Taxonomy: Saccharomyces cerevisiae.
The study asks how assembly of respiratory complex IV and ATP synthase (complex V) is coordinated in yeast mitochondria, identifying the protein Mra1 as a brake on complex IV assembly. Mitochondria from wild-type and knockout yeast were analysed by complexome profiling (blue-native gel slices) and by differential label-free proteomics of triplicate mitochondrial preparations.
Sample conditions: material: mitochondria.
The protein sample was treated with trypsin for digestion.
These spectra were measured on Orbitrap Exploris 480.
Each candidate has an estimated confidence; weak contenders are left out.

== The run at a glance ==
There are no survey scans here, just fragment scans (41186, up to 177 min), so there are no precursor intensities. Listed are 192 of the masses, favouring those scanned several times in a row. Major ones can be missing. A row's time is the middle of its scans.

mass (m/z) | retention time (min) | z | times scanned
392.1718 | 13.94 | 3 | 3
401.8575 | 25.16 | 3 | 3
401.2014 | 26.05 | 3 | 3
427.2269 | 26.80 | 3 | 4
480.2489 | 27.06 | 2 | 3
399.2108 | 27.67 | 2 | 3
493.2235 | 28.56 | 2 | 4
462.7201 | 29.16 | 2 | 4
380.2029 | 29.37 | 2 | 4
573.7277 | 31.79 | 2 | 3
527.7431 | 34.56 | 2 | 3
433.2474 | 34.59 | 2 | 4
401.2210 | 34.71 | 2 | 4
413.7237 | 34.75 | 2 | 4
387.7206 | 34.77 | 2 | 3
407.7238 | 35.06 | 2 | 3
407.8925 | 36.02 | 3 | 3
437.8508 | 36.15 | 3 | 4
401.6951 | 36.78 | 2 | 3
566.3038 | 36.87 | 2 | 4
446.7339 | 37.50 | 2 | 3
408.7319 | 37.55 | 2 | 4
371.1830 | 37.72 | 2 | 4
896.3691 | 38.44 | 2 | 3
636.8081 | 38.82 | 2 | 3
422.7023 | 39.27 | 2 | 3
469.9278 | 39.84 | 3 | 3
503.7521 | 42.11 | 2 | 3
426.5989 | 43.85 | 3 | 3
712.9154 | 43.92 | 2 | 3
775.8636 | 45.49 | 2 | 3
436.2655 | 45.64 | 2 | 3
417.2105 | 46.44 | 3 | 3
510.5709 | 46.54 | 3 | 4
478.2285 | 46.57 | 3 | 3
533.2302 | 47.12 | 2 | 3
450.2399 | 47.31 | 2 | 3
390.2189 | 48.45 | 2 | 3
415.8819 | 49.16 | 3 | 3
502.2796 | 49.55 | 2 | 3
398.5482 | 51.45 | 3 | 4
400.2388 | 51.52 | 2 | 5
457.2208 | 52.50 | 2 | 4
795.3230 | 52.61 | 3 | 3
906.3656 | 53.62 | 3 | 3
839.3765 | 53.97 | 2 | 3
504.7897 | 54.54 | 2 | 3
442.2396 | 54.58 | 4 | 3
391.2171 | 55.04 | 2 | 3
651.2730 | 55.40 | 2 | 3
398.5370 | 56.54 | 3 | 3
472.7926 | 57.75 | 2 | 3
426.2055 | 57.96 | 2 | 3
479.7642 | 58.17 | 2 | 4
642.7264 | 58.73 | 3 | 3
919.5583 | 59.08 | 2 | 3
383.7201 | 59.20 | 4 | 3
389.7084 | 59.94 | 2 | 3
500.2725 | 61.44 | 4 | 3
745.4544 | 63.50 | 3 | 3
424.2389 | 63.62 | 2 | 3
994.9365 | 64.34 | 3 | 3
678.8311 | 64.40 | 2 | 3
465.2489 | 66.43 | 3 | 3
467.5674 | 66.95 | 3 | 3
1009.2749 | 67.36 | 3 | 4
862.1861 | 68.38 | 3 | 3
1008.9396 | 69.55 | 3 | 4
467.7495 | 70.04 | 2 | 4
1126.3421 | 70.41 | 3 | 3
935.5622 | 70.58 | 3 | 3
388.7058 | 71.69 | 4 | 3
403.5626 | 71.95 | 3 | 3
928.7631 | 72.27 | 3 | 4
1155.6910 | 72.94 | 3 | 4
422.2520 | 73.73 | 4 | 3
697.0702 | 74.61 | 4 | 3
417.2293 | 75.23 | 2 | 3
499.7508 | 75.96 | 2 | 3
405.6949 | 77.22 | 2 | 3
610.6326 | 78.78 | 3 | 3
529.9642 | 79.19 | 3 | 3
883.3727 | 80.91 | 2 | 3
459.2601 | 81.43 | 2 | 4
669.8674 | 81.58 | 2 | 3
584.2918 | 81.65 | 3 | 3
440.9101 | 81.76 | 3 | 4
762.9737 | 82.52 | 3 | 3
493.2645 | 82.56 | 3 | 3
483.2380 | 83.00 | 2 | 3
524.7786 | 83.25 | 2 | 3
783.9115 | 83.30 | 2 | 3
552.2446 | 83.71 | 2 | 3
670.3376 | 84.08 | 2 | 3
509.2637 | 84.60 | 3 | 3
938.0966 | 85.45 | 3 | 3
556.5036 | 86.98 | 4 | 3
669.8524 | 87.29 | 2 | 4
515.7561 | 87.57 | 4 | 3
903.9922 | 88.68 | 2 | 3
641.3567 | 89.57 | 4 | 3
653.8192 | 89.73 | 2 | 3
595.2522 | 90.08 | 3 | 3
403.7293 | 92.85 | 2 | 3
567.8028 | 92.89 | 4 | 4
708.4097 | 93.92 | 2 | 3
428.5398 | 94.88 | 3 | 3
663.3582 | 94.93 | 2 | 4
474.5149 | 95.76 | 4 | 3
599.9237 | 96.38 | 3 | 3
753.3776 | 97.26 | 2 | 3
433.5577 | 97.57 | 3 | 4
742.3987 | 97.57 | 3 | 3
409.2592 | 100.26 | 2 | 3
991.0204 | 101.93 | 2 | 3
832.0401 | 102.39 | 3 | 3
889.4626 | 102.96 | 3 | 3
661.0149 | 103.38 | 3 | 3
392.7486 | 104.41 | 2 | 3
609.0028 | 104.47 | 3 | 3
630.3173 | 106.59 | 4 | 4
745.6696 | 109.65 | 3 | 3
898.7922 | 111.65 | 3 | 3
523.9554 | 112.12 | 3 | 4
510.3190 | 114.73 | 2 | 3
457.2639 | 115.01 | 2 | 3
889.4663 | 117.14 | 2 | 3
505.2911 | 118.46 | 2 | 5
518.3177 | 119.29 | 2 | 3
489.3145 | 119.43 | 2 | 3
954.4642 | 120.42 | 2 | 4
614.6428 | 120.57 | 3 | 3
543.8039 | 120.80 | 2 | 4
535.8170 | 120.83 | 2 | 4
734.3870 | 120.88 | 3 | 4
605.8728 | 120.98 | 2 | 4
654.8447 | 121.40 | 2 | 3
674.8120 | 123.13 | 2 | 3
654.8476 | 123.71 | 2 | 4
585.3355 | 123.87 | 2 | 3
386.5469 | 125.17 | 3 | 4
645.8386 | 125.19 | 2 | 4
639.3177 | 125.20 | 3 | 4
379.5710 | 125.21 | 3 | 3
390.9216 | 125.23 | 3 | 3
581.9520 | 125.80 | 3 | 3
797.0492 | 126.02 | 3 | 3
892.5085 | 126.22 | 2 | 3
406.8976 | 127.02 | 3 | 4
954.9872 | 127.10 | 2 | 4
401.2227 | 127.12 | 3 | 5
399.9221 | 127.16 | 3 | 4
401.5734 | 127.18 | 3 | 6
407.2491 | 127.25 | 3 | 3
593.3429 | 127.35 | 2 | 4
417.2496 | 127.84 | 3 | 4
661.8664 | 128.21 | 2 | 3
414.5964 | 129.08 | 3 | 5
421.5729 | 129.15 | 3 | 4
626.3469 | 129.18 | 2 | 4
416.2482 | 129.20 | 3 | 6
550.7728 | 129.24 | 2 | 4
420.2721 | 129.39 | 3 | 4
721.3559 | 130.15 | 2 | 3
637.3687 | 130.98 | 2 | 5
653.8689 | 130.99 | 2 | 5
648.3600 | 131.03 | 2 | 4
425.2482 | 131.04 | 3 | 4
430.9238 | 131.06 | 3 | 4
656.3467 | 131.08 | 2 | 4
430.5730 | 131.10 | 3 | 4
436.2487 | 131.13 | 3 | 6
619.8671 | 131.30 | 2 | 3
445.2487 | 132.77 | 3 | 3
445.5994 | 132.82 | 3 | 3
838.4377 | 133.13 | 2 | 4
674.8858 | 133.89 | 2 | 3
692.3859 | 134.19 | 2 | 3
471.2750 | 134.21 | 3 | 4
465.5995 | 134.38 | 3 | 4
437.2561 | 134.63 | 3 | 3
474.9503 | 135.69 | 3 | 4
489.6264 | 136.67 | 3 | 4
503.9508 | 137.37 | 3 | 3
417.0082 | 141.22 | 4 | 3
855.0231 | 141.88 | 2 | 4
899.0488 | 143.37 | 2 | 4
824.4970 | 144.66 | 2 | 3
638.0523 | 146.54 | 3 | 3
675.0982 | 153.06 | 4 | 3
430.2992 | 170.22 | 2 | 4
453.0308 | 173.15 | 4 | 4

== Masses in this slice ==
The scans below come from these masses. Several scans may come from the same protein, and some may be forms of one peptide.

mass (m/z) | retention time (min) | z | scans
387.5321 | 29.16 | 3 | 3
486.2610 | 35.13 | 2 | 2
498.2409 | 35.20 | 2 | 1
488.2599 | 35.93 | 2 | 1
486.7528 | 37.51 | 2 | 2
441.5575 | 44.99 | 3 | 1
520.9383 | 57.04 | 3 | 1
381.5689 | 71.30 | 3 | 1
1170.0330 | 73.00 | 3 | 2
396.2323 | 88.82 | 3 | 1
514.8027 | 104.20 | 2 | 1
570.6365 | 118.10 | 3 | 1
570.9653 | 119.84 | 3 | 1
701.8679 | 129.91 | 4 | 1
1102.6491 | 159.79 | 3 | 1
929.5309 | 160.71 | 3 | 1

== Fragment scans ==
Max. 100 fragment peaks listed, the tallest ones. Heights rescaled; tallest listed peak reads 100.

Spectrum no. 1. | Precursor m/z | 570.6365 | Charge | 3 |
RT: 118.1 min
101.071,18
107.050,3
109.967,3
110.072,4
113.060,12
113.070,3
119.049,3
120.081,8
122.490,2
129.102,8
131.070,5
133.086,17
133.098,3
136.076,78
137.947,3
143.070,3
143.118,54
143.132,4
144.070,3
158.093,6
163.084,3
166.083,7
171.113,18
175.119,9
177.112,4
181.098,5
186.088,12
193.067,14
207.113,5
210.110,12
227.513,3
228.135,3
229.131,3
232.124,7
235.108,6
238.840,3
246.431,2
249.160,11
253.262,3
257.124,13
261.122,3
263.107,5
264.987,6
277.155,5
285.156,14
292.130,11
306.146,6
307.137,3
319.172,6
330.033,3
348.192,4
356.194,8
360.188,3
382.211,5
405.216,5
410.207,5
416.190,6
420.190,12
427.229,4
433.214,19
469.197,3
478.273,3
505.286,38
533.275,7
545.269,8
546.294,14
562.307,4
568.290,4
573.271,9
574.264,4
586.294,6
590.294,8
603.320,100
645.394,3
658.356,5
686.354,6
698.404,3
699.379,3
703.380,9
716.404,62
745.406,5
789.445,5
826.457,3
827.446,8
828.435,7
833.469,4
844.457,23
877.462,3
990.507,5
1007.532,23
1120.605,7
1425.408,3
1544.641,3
Matched peaks: 175.119 y1, 319.172 y3, 433.214 y4, 546.294 y5, 603.320 y6, 716.404 y7, 844.457 y8, 1007.532 y9, 1120.605 y10, 171.113 b2, 285.156 b3, 356.194 b4, 427.229 b5, 590.294 b6, 703.380 b7, 158.093 y1-17, 416.190 y4-17, 586.294 y6-17, 698.404 y7-18, 699.379 y7-17, 826.457 y8-18, 827.446 y8-17, 990.507 y9-17, 410.207 b5-17, 573.271 b6-17, 686.354 b7-17, 143.118 a2, 186.088 internal NA, 207.113 internal AY-28, 228.135 internal LN, 235.108 internal AY, 249.160 internal YI-28, 257.124 internal NAA, 277.155 internal YI, 292.130 internal YQ, 306.146 internal AAY, 348.192 internal AYI, 420.190 internal NAAY, 101.071 Imm-Q, 136.076 Imm-Y
Top candidate: GLNAAYIYQIGLNGSR
How sure: 0.99
Other possibilities: none close
From: Mitochondrial oxaloacetate transport protein (OAC1, P32332)

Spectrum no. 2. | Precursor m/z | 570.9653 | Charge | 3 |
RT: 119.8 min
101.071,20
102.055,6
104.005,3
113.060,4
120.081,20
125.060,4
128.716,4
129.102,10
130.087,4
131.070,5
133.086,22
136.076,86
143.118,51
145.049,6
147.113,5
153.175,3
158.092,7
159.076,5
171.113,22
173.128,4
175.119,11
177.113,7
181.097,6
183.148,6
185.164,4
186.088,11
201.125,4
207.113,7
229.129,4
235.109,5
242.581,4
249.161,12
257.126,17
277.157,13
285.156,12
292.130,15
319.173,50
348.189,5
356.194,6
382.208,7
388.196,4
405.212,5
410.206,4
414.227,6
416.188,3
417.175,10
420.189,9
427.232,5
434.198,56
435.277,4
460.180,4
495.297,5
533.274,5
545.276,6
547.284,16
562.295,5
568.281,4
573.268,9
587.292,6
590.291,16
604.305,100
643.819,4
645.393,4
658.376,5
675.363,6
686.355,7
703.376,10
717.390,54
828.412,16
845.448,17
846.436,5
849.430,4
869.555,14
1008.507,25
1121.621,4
Compared with scan 1, this peptide measures about 0.99 Da heavier. Recurring here: scan 1's b2, b3, b4, b5, b6, b7, y1 and y3. Moved by the same mass: that scan's y4 to 434.198, y5 to 547.284, y6 to 604.305, y7 to 717.390, y8 to 845.448.
Matched peaks: 175.119 y1, 319.173 y3, 434.198 y4, 547.284 y5, 604.305 y6, 717.390 y7, 845.448 y8, 1008.507 y9, 171.113 b2, 285.156 b3, 356.194 b4, 427.232 b5, 590.291 b6, 703.376 b7, 158.092 y1-17, 416.188 y4-18, 417.175 y4-17, 414.227 y8-18^2+, 410.206 b5-17, 573.268 b6-17, 686.355 b7-17, 143.118 a2, 562.295 a6, 186.088 internal NA, 207.113 internal AY-28, 235.109 internal AY, 249.161 internal YI-28, 257.126 internal NAA, 277.157 internal YI, 292.130 internal YQ, 405.212 internal IYQ, 420.189 internal NAAY, 568.281 internal YIYQ, 101.071 Imm-Q, 136.076 Imm-Y
Top candidate: GLNAAYIYQIGLN(+0.98)GSR
How sure: 0.99
Other possibilities: none close
From: Mitochondrial oxaloacetate transport protein (OAC1, P32332)

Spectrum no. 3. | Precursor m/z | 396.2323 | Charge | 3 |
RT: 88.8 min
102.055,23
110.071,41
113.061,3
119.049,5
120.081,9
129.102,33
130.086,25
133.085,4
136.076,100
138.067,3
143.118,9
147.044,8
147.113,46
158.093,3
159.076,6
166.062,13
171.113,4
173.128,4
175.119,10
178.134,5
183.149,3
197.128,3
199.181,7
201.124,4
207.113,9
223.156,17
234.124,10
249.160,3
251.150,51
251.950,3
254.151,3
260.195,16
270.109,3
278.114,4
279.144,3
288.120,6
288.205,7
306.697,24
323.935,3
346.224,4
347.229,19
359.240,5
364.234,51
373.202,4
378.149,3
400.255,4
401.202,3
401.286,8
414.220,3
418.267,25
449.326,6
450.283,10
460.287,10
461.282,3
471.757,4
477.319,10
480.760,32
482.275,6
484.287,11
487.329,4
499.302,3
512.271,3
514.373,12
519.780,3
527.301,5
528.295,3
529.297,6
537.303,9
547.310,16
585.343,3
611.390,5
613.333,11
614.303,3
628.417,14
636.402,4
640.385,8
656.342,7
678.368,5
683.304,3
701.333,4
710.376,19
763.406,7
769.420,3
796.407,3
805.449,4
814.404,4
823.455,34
Matched peaks: 147.113 y1, 260.195 y2, 347.229 y3, 418.267 y4, 547.310 y5, 710.376 y6, 823.455 y7, 480.760 y8^2+, 537.303 y9^2+, 364.234 b3, 477.319 b4, 640.385 b5, 769.420 b6, 129.102 y1-18, 130.086 y1-17, 400.255 y4-18, 201.124 y4-17^2+, 529.297 y5-18, 805.449 y7-18, 471.757 y8-18^2+, 528.295 y9-18^2+, 346.224 b3-18, 199.181 a2, 449.326 a4, 159.076 internal AS, 223.156 internal LH-28, 251.150 internal LH, 270.109 internal EAS-18, 288.120 internal EAS, 401.202 internal EASL, 527.301 internal LHLY, 102.055 Imm-E, 110.071 Imm-H, 136.076 Imm-Y
Top candidate: LLHLYEASLK
How sure: 0.99
Other possibilities: none close
From: Protein SYM1 (SYM1, Q06563)

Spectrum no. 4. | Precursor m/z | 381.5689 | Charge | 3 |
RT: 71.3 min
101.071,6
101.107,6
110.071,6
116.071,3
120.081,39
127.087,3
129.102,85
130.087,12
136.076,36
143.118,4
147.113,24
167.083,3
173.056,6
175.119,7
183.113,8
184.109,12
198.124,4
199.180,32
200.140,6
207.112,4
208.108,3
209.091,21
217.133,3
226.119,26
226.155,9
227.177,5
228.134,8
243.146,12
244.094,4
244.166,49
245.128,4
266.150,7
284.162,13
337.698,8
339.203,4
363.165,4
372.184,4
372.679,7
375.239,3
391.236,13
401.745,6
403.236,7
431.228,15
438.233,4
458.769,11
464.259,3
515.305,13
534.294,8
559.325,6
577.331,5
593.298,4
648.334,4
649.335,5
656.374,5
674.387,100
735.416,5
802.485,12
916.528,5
Matched peaks: 147.113 y1, 244.166 y2, 391.236 y3, 577.331 y5, 674.387 y6, 337.698 y6^2+, 802.485 y7, 401.745 y7^2+, 916.528 y8, 458.769 y8^2+, 515.305 y9^2+, 227.177 b2, 129.102 y1-18, 130.087 y1-17, 559.325 y5-18, 656.374 y6-18, 226.155 b4-18^2+, 199.180 a2, 200.140 internal LN-28, 217.133 internal FP-28, 228.134 internal LN, 243.146 internal NK, 245.128 internal FP, 266.150 internal PSV-18, 284.162 internal PSV, 431.228 internal PSVF, 101.107 Imm-K, 120.081 Imm-F
Top candidate: LLNKPSVFPK
How sure: 0.99
Other possibilities: none close
From: Large ribosomal subunit protein mL60 (MRPL31, P14063)

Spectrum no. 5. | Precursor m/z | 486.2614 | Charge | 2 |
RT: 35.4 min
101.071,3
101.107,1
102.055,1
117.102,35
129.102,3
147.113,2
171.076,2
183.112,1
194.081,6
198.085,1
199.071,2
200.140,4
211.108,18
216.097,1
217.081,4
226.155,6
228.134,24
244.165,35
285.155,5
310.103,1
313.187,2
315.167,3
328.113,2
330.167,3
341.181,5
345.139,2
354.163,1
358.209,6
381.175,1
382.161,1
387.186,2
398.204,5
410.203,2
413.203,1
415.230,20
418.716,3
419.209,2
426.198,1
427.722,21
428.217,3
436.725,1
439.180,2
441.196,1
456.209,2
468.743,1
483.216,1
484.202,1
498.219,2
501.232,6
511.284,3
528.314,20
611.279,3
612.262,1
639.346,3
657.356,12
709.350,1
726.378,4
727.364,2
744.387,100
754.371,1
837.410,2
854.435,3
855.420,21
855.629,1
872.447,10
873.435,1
Matched peaks: 147.113 y1, 244.165 y2, 358.209 y3, 415.230 y4, 528.314 y5, 657.356 y6, 744.387 y7, 872.447 y8, 436.725 y8^2+, 228.134 b2, 315.167 b3, 129.102 y1-18, 226.155 y2-18, 341.181 y3-17, 398.204 y4-17, 511.284 y5-17, 639.346 y6-18, 726.378 y7-18, 727.364 y7-17, 854.435 y8-18, 855.420 y8-17, 427.722 y8-18^2+, 428.217 y8-17^2+, 211.108 b2-17, 426.198 b4-18, 200.140 a2, 198.085 internal QS-18, 199.071 internal SE-18, 216.097 internal QS, 217.081 internal SE, 285.155 internal LGN, 330.167 internal SEL, 345.139 internal QSE, 387.186 internal SELG, 101.071 Imm-Q, 101.107 Imm-K, 102.055 Imm-E
Top candidate: VQSELGNPK
How sure: 0.99
Other possibilities: none close
From: ATP synthase subunit 4, mitochondrial (ATP4, P05626)

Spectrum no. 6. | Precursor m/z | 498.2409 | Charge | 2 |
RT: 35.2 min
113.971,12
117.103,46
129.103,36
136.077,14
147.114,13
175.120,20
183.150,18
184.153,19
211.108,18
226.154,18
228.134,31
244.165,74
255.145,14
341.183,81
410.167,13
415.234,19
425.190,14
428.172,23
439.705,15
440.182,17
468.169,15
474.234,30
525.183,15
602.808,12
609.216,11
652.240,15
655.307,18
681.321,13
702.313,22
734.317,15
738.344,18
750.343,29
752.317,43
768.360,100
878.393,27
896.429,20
Compared with scan 5, this peptide measures about 23.96 Da heavier. Recurring here: scan 5's b2, y1, y2 and y4. Moved by the same mass: that scan's y6 to 681.321, y7 to 768.360.
Matched peaks: 147.114 y1, 244.165 y2, 415.234 y4, 681.321 y6, 768.360 y7, 228.134 b2, 468.169 b4, 752.317 b7, 129.103 y1-18, 341.183 y3-17, 750.343 y7-18, 878.393 y8-18, 439.705 y8-18^2+, 211.108 b2-17, 734.317 b7-18
Top candidate: VQSELGNPK + an aluminium ion in place of three protons (+23.958 Da) (site open)
How sure: 0.90
Other possibilities: none close
From: ATP synthase subunit 4, mitochondrial (ATP4, P05626)

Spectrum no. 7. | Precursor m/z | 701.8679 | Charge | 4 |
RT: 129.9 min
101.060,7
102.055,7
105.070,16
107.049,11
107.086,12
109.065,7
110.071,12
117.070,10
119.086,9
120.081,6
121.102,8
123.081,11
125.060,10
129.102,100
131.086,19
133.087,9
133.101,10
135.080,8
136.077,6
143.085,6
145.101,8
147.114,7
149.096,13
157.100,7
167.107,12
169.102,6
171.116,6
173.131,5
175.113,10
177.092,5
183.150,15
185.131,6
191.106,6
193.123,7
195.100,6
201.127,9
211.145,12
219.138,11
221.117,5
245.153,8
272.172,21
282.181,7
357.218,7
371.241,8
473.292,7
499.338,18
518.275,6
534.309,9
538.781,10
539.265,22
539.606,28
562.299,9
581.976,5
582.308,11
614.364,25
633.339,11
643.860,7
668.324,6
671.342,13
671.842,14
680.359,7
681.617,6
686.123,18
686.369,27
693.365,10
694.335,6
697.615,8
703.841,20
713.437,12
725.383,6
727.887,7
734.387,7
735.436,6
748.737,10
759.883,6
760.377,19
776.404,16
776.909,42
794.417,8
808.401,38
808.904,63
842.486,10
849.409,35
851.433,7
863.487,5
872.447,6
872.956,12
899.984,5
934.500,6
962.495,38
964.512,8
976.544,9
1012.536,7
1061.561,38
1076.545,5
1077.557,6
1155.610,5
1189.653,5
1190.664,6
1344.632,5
Matched peaks: 272.172 y2, 371.241 y3, 499.338 y4, 614.364 y5, 713.437 y6, 357.218 y6^2+, 842.486 y7, 1076.545 y9, 538.781 y9^2+, 759.883 y13^2+, 808.401 y14^2+, 539.265 y14^3+, 872.447 y15^2+, 581.976 y15^3+, 562.299 b5, 633.339 b6, 734.387 b7, 849.409 b8, 962.495 b9, 1061.561 b10, 1189.653 b11, 643.860 b12^2+, 694.335 y12-18^2+, 776.404 y14-64^2+, 1077.557 y19-18^2+, 934.500 a9, 697.615 parent-17^4+, 282.181 internal PLA, 102.055 Imm-E, 110.071 Imm-H, 582.308 y15^3+ isotope, 808.904 y14^2+ isotope, 872.956 y15^2+ isotope, 1190.664 b11 isotope
Top candidate: (-17.03)-QILSHATDLVKPLAEESM(+15.99)EVDKVPR
How sure: 0.99
Other possibilities: none close
From: Mitochondrial import inner membrane translocase subunit TIM54 (TIM54, P47045)

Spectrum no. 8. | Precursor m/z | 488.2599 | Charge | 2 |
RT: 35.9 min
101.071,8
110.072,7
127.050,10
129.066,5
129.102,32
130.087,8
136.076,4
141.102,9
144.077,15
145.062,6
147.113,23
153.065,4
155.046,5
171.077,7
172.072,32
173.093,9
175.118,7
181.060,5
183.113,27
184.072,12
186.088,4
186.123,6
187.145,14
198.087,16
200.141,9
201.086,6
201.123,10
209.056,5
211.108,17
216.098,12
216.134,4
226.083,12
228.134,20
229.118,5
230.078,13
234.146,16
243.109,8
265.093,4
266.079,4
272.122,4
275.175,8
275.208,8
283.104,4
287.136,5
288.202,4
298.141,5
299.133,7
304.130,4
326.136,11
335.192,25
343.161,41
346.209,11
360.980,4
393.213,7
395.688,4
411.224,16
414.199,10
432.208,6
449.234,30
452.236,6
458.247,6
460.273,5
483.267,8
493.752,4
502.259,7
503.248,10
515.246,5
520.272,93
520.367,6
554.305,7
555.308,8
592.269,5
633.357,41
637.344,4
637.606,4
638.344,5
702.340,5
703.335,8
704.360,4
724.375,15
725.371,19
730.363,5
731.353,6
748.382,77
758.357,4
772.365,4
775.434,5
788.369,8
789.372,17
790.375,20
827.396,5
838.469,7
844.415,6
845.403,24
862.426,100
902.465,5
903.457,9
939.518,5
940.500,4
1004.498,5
Matched peaks: 147.113 y1, 234.146 y2, 335.192 y3, 449.234 y4, 520.272 y5, 633.357 y6, 748.382 y7, 862.426 y8, 228.134 b2, 343.161 b3, 129.102 y1-18, 130.087 y1-17, 216.134 y2-18, 432.208 y4-17, 502.259 y5-18, 503.248 y5-17, 731.353 y7-17, 844.415 y8-18, 845.403 y8-17, 211.108 b2-17, 326.136 b3-17, 200.141 a2, 186.088 internal AN, 198.087 internal NT-18, 201.123 internal DI-28, 216.098 internal NT, 229.118 internal DI, 230.078 internal ND, 287.136 internal ANT, 414.199 internal NDIA
Top candidate: INDIANTSK
How sure: 0.99
Other possibilities: none close
From: Mitochondrial import inner membrane translocase subunit TIM18 (TIM18, Q08749)

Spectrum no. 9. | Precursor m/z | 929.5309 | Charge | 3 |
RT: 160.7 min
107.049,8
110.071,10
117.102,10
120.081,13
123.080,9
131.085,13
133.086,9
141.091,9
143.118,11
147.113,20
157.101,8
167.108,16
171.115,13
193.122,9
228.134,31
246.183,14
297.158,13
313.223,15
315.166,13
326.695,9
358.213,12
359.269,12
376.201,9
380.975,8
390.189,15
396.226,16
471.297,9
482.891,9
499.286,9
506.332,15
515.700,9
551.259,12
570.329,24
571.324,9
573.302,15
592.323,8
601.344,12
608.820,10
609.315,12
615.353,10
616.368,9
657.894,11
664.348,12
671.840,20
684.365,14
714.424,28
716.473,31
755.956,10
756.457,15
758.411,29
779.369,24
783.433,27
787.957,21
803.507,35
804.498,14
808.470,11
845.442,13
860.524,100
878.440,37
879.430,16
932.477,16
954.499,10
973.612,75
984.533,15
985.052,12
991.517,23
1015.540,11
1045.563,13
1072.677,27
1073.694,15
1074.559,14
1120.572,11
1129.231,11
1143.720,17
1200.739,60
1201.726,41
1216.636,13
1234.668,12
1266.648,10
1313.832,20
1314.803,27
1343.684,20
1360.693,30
Matched peaks: 147.113 y1, 246.183 y2, 359.269 y3, 506.332 y4, 716.473 y6, 803.507 y7, 860.524 y8, 973.612 y9, 1072.677 y10, 1143.720 y11, 1200.739 y12, 1313.832 y13, 228.134 b2, 315.166 b3, 570.329 b6, 684.365 b7, 783.433 b8, 1074.559 b11, 1216.636 b13, 1360.693 b15, 297.158 b3-18, 396.226 b4-18, 1343.684 b15-17, 143.118 internal GI-28, 171.115 internal GI, 358.213 internal PLF, 471.297 internal PLFL, 120.081 Imm-F
Top candidate: VQSVGVNVFSGAASGIIGAVIGSPLFLVK
How sure: 0.99
Other possibilities: none close
From: Mitochondrial oxaloacetate transport protein (OAC1, P32332)

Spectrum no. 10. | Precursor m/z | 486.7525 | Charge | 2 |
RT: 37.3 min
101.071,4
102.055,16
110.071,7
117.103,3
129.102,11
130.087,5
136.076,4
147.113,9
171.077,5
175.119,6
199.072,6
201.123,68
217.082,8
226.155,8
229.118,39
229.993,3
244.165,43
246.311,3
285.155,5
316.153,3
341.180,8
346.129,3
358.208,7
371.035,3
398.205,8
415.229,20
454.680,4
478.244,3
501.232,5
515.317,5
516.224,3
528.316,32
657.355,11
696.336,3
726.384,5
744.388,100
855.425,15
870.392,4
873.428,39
Against scan 5, the neutral mass is about 0.98 Da heavier. Shared peaks include that scan's y1, y2, y3, y4, y5, y6 and y7. Moved by the same mass: that scan's b2 to 229.118, b3 to 316.153, y8 to 873.428.
Matched peaks: 147.113 y1, 244.165 y2, 358.208 y3, 415.229 y4, 528.316 y5, 657.355 y6, 744.388 y7, 873.428 y8, 229.118 b2, 316.153 b3, 129.102 y1-18, 130.087 y1-17, 226.155 y2-18, 341.180 y3-17, 398.205 y4-17, 726.384 y7-18, 855.425 y8-18, 201.123 a2, 478.244 parent-17^2+, 199.072 internal Q(+0.98)S-18, 217.082 internal Q(+0.98)S, 285.155 internal LGN, 102.055 Imm-E
Top candidate: VQ(+0.98)SELGNPK
How sure: 0.99
Other possibilities: none close
From: ATP synthase subunit 4, mitochondrial (ATP4, P05626)

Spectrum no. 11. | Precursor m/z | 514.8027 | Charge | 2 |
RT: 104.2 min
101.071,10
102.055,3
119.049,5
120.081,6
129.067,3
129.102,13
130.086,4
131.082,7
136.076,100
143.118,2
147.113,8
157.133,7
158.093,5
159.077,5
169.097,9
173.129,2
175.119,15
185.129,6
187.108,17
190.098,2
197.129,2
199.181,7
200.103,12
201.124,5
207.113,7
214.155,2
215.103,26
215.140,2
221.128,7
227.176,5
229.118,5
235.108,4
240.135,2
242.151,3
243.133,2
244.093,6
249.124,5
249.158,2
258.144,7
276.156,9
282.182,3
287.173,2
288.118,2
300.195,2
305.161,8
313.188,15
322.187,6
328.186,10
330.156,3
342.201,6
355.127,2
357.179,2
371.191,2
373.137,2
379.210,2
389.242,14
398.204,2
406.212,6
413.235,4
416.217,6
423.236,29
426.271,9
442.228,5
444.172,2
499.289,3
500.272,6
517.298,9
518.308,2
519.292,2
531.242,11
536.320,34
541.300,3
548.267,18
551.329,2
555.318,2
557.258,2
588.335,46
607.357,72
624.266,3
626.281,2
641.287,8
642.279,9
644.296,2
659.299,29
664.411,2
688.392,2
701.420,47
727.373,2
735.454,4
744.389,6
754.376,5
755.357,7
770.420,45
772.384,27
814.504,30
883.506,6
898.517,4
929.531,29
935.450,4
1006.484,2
Matched peaks: 147.113 y1, 276.156 y2, 389.242 y3, 517.298 y4, 588.335 y5, 701.420 y6, 814.504 y7, 929.531 y8, 215.103 b2, 328.186 b3, 129.102 y1-18, 130.086 y1-17, 258.144 y2-18, 499.289 y4-18, 500.272 y4-17, 187.108 a2, 300.195 a3, 313.188 internal LAQ, 342.201 internal DIL, 371.191 internal QIE, 426.271 internal ILAQ, 442.228 internal AQIE, 101.071 Imm-Q, 102.055 Imm-E
Top candidate: VDILAQIEK
How sure: 0.99
Other possibilities: none close
From: MIOREX complex component 3 (MRX3, P38172)

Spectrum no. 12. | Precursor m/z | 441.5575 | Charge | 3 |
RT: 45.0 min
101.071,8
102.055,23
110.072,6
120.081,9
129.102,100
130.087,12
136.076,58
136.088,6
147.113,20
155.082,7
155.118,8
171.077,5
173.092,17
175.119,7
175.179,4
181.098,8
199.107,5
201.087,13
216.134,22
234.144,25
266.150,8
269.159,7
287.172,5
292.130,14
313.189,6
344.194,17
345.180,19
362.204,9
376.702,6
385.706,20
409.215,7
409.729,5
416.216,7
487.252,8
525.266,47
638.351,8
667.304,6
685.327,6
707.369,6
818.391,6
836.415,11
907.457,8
Matched peaks: 147.113 y1, 234.144 y2, 362.204 y3, 525.266 y4, 638.351 y5, 707.369 y6, 836.415 y7, 907.457 y8, 216.134 b2, 287.172 b3, 416.216 b4, 487.252 b5, 685.327 b7, 129.102 y1-18, 130.087 y1-17, 344.194 y3-18, 345.180 y3-17, 173.092 y3-17^2+, 818.391 y7-18, 199.107 b2-17, 269.159 b3-18, 667.304 b7-18, 201.087 internal AE, 292.130 internal YQ, 101.071 Imm-Q, 102.055 Imm-E, 136.076 Imm-Y
Top candidate: SKAEAES(-18.01)LYQSK
How sure: 0.75
Other possibilities: SKAEAE(-18.01)SLYQSK [0.15]
These differ only in where the modification sits.
From: Keratin, type II cytoskeletal 1 (KRT1, P04264, Homo sapiens) (or a close relative), a common contaminant

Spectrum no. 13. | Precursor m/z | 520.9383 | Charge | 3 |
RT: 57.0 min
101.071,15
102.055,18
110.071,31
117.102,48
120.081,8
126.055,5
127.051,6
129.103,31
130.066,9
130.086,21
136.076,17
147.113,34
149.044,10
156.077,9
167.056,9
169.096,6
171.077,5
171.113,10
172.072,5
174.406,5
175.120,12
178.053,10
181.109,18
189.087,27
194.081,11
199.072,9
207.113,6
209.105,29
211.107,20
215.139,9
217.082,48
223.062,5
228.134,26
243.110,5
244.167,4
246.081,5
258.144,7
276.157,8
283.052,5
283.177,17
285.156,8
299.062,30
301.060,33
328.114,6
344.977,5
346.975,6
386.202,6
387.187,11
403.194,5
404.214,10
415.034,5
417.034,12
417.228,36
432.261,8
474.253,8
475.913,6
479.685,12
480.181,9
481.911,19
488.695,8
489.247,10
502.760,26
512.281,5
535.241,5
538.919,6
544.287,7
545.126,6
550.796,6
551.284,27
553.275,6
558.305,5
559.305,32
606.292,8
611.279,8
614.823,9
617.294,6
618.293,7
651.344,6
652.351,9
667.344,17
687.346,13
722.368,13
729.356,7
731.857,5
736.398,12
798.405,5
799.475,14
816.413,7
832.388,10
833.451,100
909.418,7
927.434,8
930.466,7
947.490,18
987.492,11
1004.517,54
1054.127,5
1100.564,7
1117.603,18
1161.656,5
Relative to scan 5, this peptide measures about 589.28 Da heavier. The peaks in common include that scan's b2 and y1. Shifted by that mass: that scan's y2 to 833.451 (y6 here), y3 to 947.490 (y7 here), y4 to 1004.517 (y8 here), y5 to 1117.603 (y9 here).
Matched peaks: 147.113 y1, 276.157 y2, 404.214 y3, 551.284 y4, 736.398 y5, 833.451 y6, 417.228 y6^2+, 947.490 y7, 474.253 y7^2+, 1004.517 y8, 502.760 y8^2+, 1117.603 y9, 559.305 y9^2+, 667.344 y11^2+, 228.134 b2, 129.103 y1-18, 130.086 y1-17, 258.144 y2-18, 130.066 y2-17^2+, 386.202 y3-18, 387.187 y3-17, 816.413 y6-17, 930.466 y7-17, 987.492 y8-17, 1100.564 y9-17, 550.796 y9-17^2+, 614.823 y10-18^2+, 722.368 y12-18^2+, 211.107 b2-17, 171.113 internal LG, 172.072 internal GN, 189.087 internal SE-28, 199.072 internal SE-18, 217.082 internal SE, 283.177 internal PK(+57.02), 285.156 internal LGN, 544.287 internal NPK(+57.02)F, 558.305 internal PK(+57.02)FQ, 687.346 internal PK(+57.02)FQE, 101.071 Imm-Q, 102.055 Imm-E, 120.081 Imm-F
Top candidate: VQSELGNPK(+57.02)FQEK
How sure: 0.90
Other possibilities: none close
From: ATP synthase subunit 4, mitochondrial (ATP4, P05626)

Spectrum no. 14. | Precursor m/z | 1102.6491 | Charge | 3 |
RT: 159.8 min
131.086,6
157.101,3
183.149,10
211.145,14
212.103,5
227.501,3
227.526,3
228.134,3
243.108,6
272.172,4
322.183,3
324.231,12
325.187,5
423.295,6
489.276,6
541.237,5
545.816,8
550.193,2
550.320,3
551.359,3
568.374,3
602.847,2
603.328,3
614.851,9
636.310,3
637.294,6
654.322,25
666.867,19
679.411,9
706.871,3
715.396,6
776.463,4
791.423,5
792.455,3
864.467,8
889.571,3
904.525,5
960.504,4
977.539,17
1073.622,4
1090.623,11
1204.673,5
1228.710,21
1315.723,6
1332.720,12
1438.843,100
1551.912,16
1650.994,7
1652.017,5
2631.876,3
Matched peaks: 272.172 y2, 904.525 y8, 1228.710 y11, 614.851 y11^2+, 1438.843 y13, 1551.912 y14, 776.463 y14^2+, 1650.994 y15, 212.103 b2, 541.237 b5, 654.322 b6, 864.467 b8, 977.539 b9, 1090.623 b10, 1204.673 b11, 1332.720 b12, 636.310 b6-18, 637.294 b6-17, 960.504 b9-17, 183.149 internal IP-28, 211.145 internal IP, 228.134 internal NI, 243.108 internal NQ, 325.187 internal NIP, 423.295 internal PLLV, 679.411 internal PLLINQ
Top candidate: NPNTNIPLLINQPLLVIPIPNLIGFTTIPR
How sure: 0.90
Other possibilities: none close
From: Mitochondrial import inner membrane translocase subunit TIM54 (TIM54, P47045)

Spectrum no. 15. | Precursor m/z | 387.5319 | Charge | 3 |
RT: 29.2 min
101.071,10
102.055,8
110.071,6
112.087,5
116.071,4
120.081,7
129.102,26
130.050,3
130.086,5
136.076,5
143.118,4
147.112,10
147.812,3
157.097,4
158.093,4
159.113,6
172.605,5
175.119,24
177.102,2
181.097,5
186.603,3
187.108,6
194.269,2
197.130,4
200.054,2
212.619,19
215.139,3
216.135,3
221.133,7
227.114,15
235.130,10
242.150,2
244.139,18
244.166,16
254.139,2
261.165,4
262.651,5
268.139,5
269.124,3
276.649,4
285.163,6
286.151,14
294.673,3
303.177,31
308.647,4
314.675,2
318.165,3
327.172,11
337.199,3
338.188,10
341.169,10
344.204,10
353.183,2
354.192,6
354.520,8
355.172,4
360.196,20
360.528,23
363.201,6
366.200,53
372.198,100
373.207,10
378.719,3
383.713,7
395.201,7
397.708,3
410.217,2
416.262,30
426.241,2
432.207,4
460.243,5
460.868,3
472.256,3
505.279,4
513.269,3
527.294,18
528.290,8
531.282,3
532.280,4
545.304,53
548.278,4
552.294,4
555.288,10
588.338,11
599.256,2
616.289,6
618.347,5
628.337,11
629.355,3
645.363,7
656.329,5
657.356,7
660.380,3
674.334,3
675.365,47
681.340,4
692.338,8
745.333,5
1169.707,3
Matched peaks: 175.119 y1, 303.177 y2, 416.262 y3, 545.304 y4, 692.338 y5, 395.201 y6^2+, 244.139 b2, 372.198 b3, 186.603 b3^2+, 235.130 b4^2+, 616.289 b5, 308.647 b5^2+, 745.333 b6, 158.093 y1-17, 286.151 y2-17, 527.294 y4-18, 628.337 y5-64, 674.334 y5-18, 363.201 y6-64^2+, 227.114 b2-17, 354.192 b3-18, 355.172 b3-17, 599.256 b5-17, 344.204 a3, 366.200 parent-64^3+, 242.150 internal LQ, 101.071 Imm-Q, 102.055 Imm-E, 112.087 Imm-R-17
Top candidate: SRQPM(+15.99)ELQR
How sure: 0.99
Other possibilities: none close
From: MIOREX complex component 3 (MRX3, P38172)

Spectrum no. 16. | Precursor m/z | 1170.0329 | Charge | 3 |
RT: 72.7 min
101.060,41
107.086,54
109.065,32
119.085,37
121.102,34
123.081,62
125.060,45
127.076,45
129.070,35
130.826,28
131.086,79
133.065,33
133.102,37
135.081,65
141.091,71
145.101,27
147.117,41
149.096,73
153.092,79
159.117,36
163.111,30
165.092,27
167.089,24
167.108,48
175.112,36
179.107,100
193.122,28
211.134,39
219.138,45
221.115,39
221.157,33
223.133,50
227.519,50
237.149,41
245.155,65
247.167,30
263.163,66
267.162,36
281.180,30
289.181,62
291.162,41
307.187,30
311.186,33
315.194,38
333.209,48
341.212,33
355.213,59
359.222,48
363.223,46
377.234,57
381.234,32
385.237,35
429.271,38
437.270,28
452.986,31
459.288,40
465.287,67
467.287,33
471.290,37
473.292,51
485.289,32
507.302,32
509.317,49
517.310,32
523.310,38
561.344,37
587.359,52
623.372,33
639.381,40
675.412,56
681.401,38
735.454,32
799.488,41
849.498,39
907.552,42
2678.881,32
Matched peaks: 359.222 y7^2+, 799.488 y15^2+, 507.302 b9^2+, 849.498 b16^2+
Top candidate: M(+15.99)LLFPGLKPVLNASTVIVNPVRAVFPGLVLSTK at M+1
How sure: 0.20
Other possibilities: MLLFP(+15.99)GLKPVLNASTVIVNPVRAVFPGLVLSTK at M+1 [0.10]; none of these [0.70]
These differ only in where the modification sits.
From: Mitochondrial import inner membrane translocase subunit TIM18 (TIM18, Q08749), if the peptide is right

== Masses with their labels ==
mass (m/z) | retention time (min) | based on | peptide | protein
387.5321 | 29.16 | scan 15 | SRQPM(+15.99)ELQR | MRX3
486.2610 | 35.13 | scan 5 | VQSELGNPK | ATP4
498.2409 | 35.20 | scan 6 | VQSELGNPK + an aluminium ion in place of three protons (+23.958 Da) (site open) | ATP4
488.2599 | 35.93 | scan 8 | INDIANTSK | TIM18
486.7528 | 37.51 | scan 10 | VQ(+0.98)SELGNPK | ATP4
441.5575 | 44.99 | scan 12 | SKAEAES(-18.01)LYQSK (site uncertain) | KRT1 of Homo sapiens (or a close relative), a contaminant
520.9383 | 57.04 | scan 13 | VQSELGNPK(+57.02)FQEK | ATP4
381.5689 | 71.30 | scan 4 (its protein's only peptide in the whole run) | LLNKPSVFPK | MRPL31 (rests on one peptide)
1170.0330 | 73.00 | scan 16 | M(+15.99)LLFPGLKPVLNASTVIVNPVRAVFPGLVLSTK at M+1 (only a guess) | TIM18, if the peptide is right
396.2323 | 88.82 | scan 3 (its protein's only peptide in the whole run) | LLHLYEASLK | SYM1 (rests on one peptide)
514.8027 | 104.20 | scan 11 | VDILAQIEK | MRX3
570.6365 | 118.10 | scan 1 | GLNAAYIYQIGLNGSR | OAC1
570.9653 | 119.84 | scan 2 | GLNAAYIYQIGLN(+0.98)GSR | OAC1
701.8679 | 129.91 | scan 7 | (-17.03)-QILSHATDLVKPLAEESM(+15.99)EVDKVPR | TIM54
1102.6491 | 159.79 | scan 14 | NPNTNIPLLINQPLLVIPIPNLIGFTTIPR | TIM54
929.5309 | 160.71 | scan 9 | VQSVGVNVFSGAASGIIGAVIGSPLFLVK | OAC1

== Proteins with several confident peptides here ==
- Scans 1, 2 and 9: 2 peptides of Mitochondrial oxaloacetate transport protein (OAC1, P32332). These scans cover residues 86-101 and 125-153 of its 324 residues.
- Scans 5, 6, 10 and 13: 2 peptides of ATP synthase subunit 4, mitochondrial (ATP4, P05626). These scans cover residues 215-227 of its 244 residues.
- Scans 7 and 14: 2 peptides of Mitochondrial import inner membrane translocase subunit TIM54 (TIM54, P47045). These scans cover residues 61-85 and 358-387 of its 478 residues.
- Scans 11 and 15: 2 peptides of MIOREX complex component 3 (MRX3, P38172). These scans cover residues 58-75 of its 270 residues.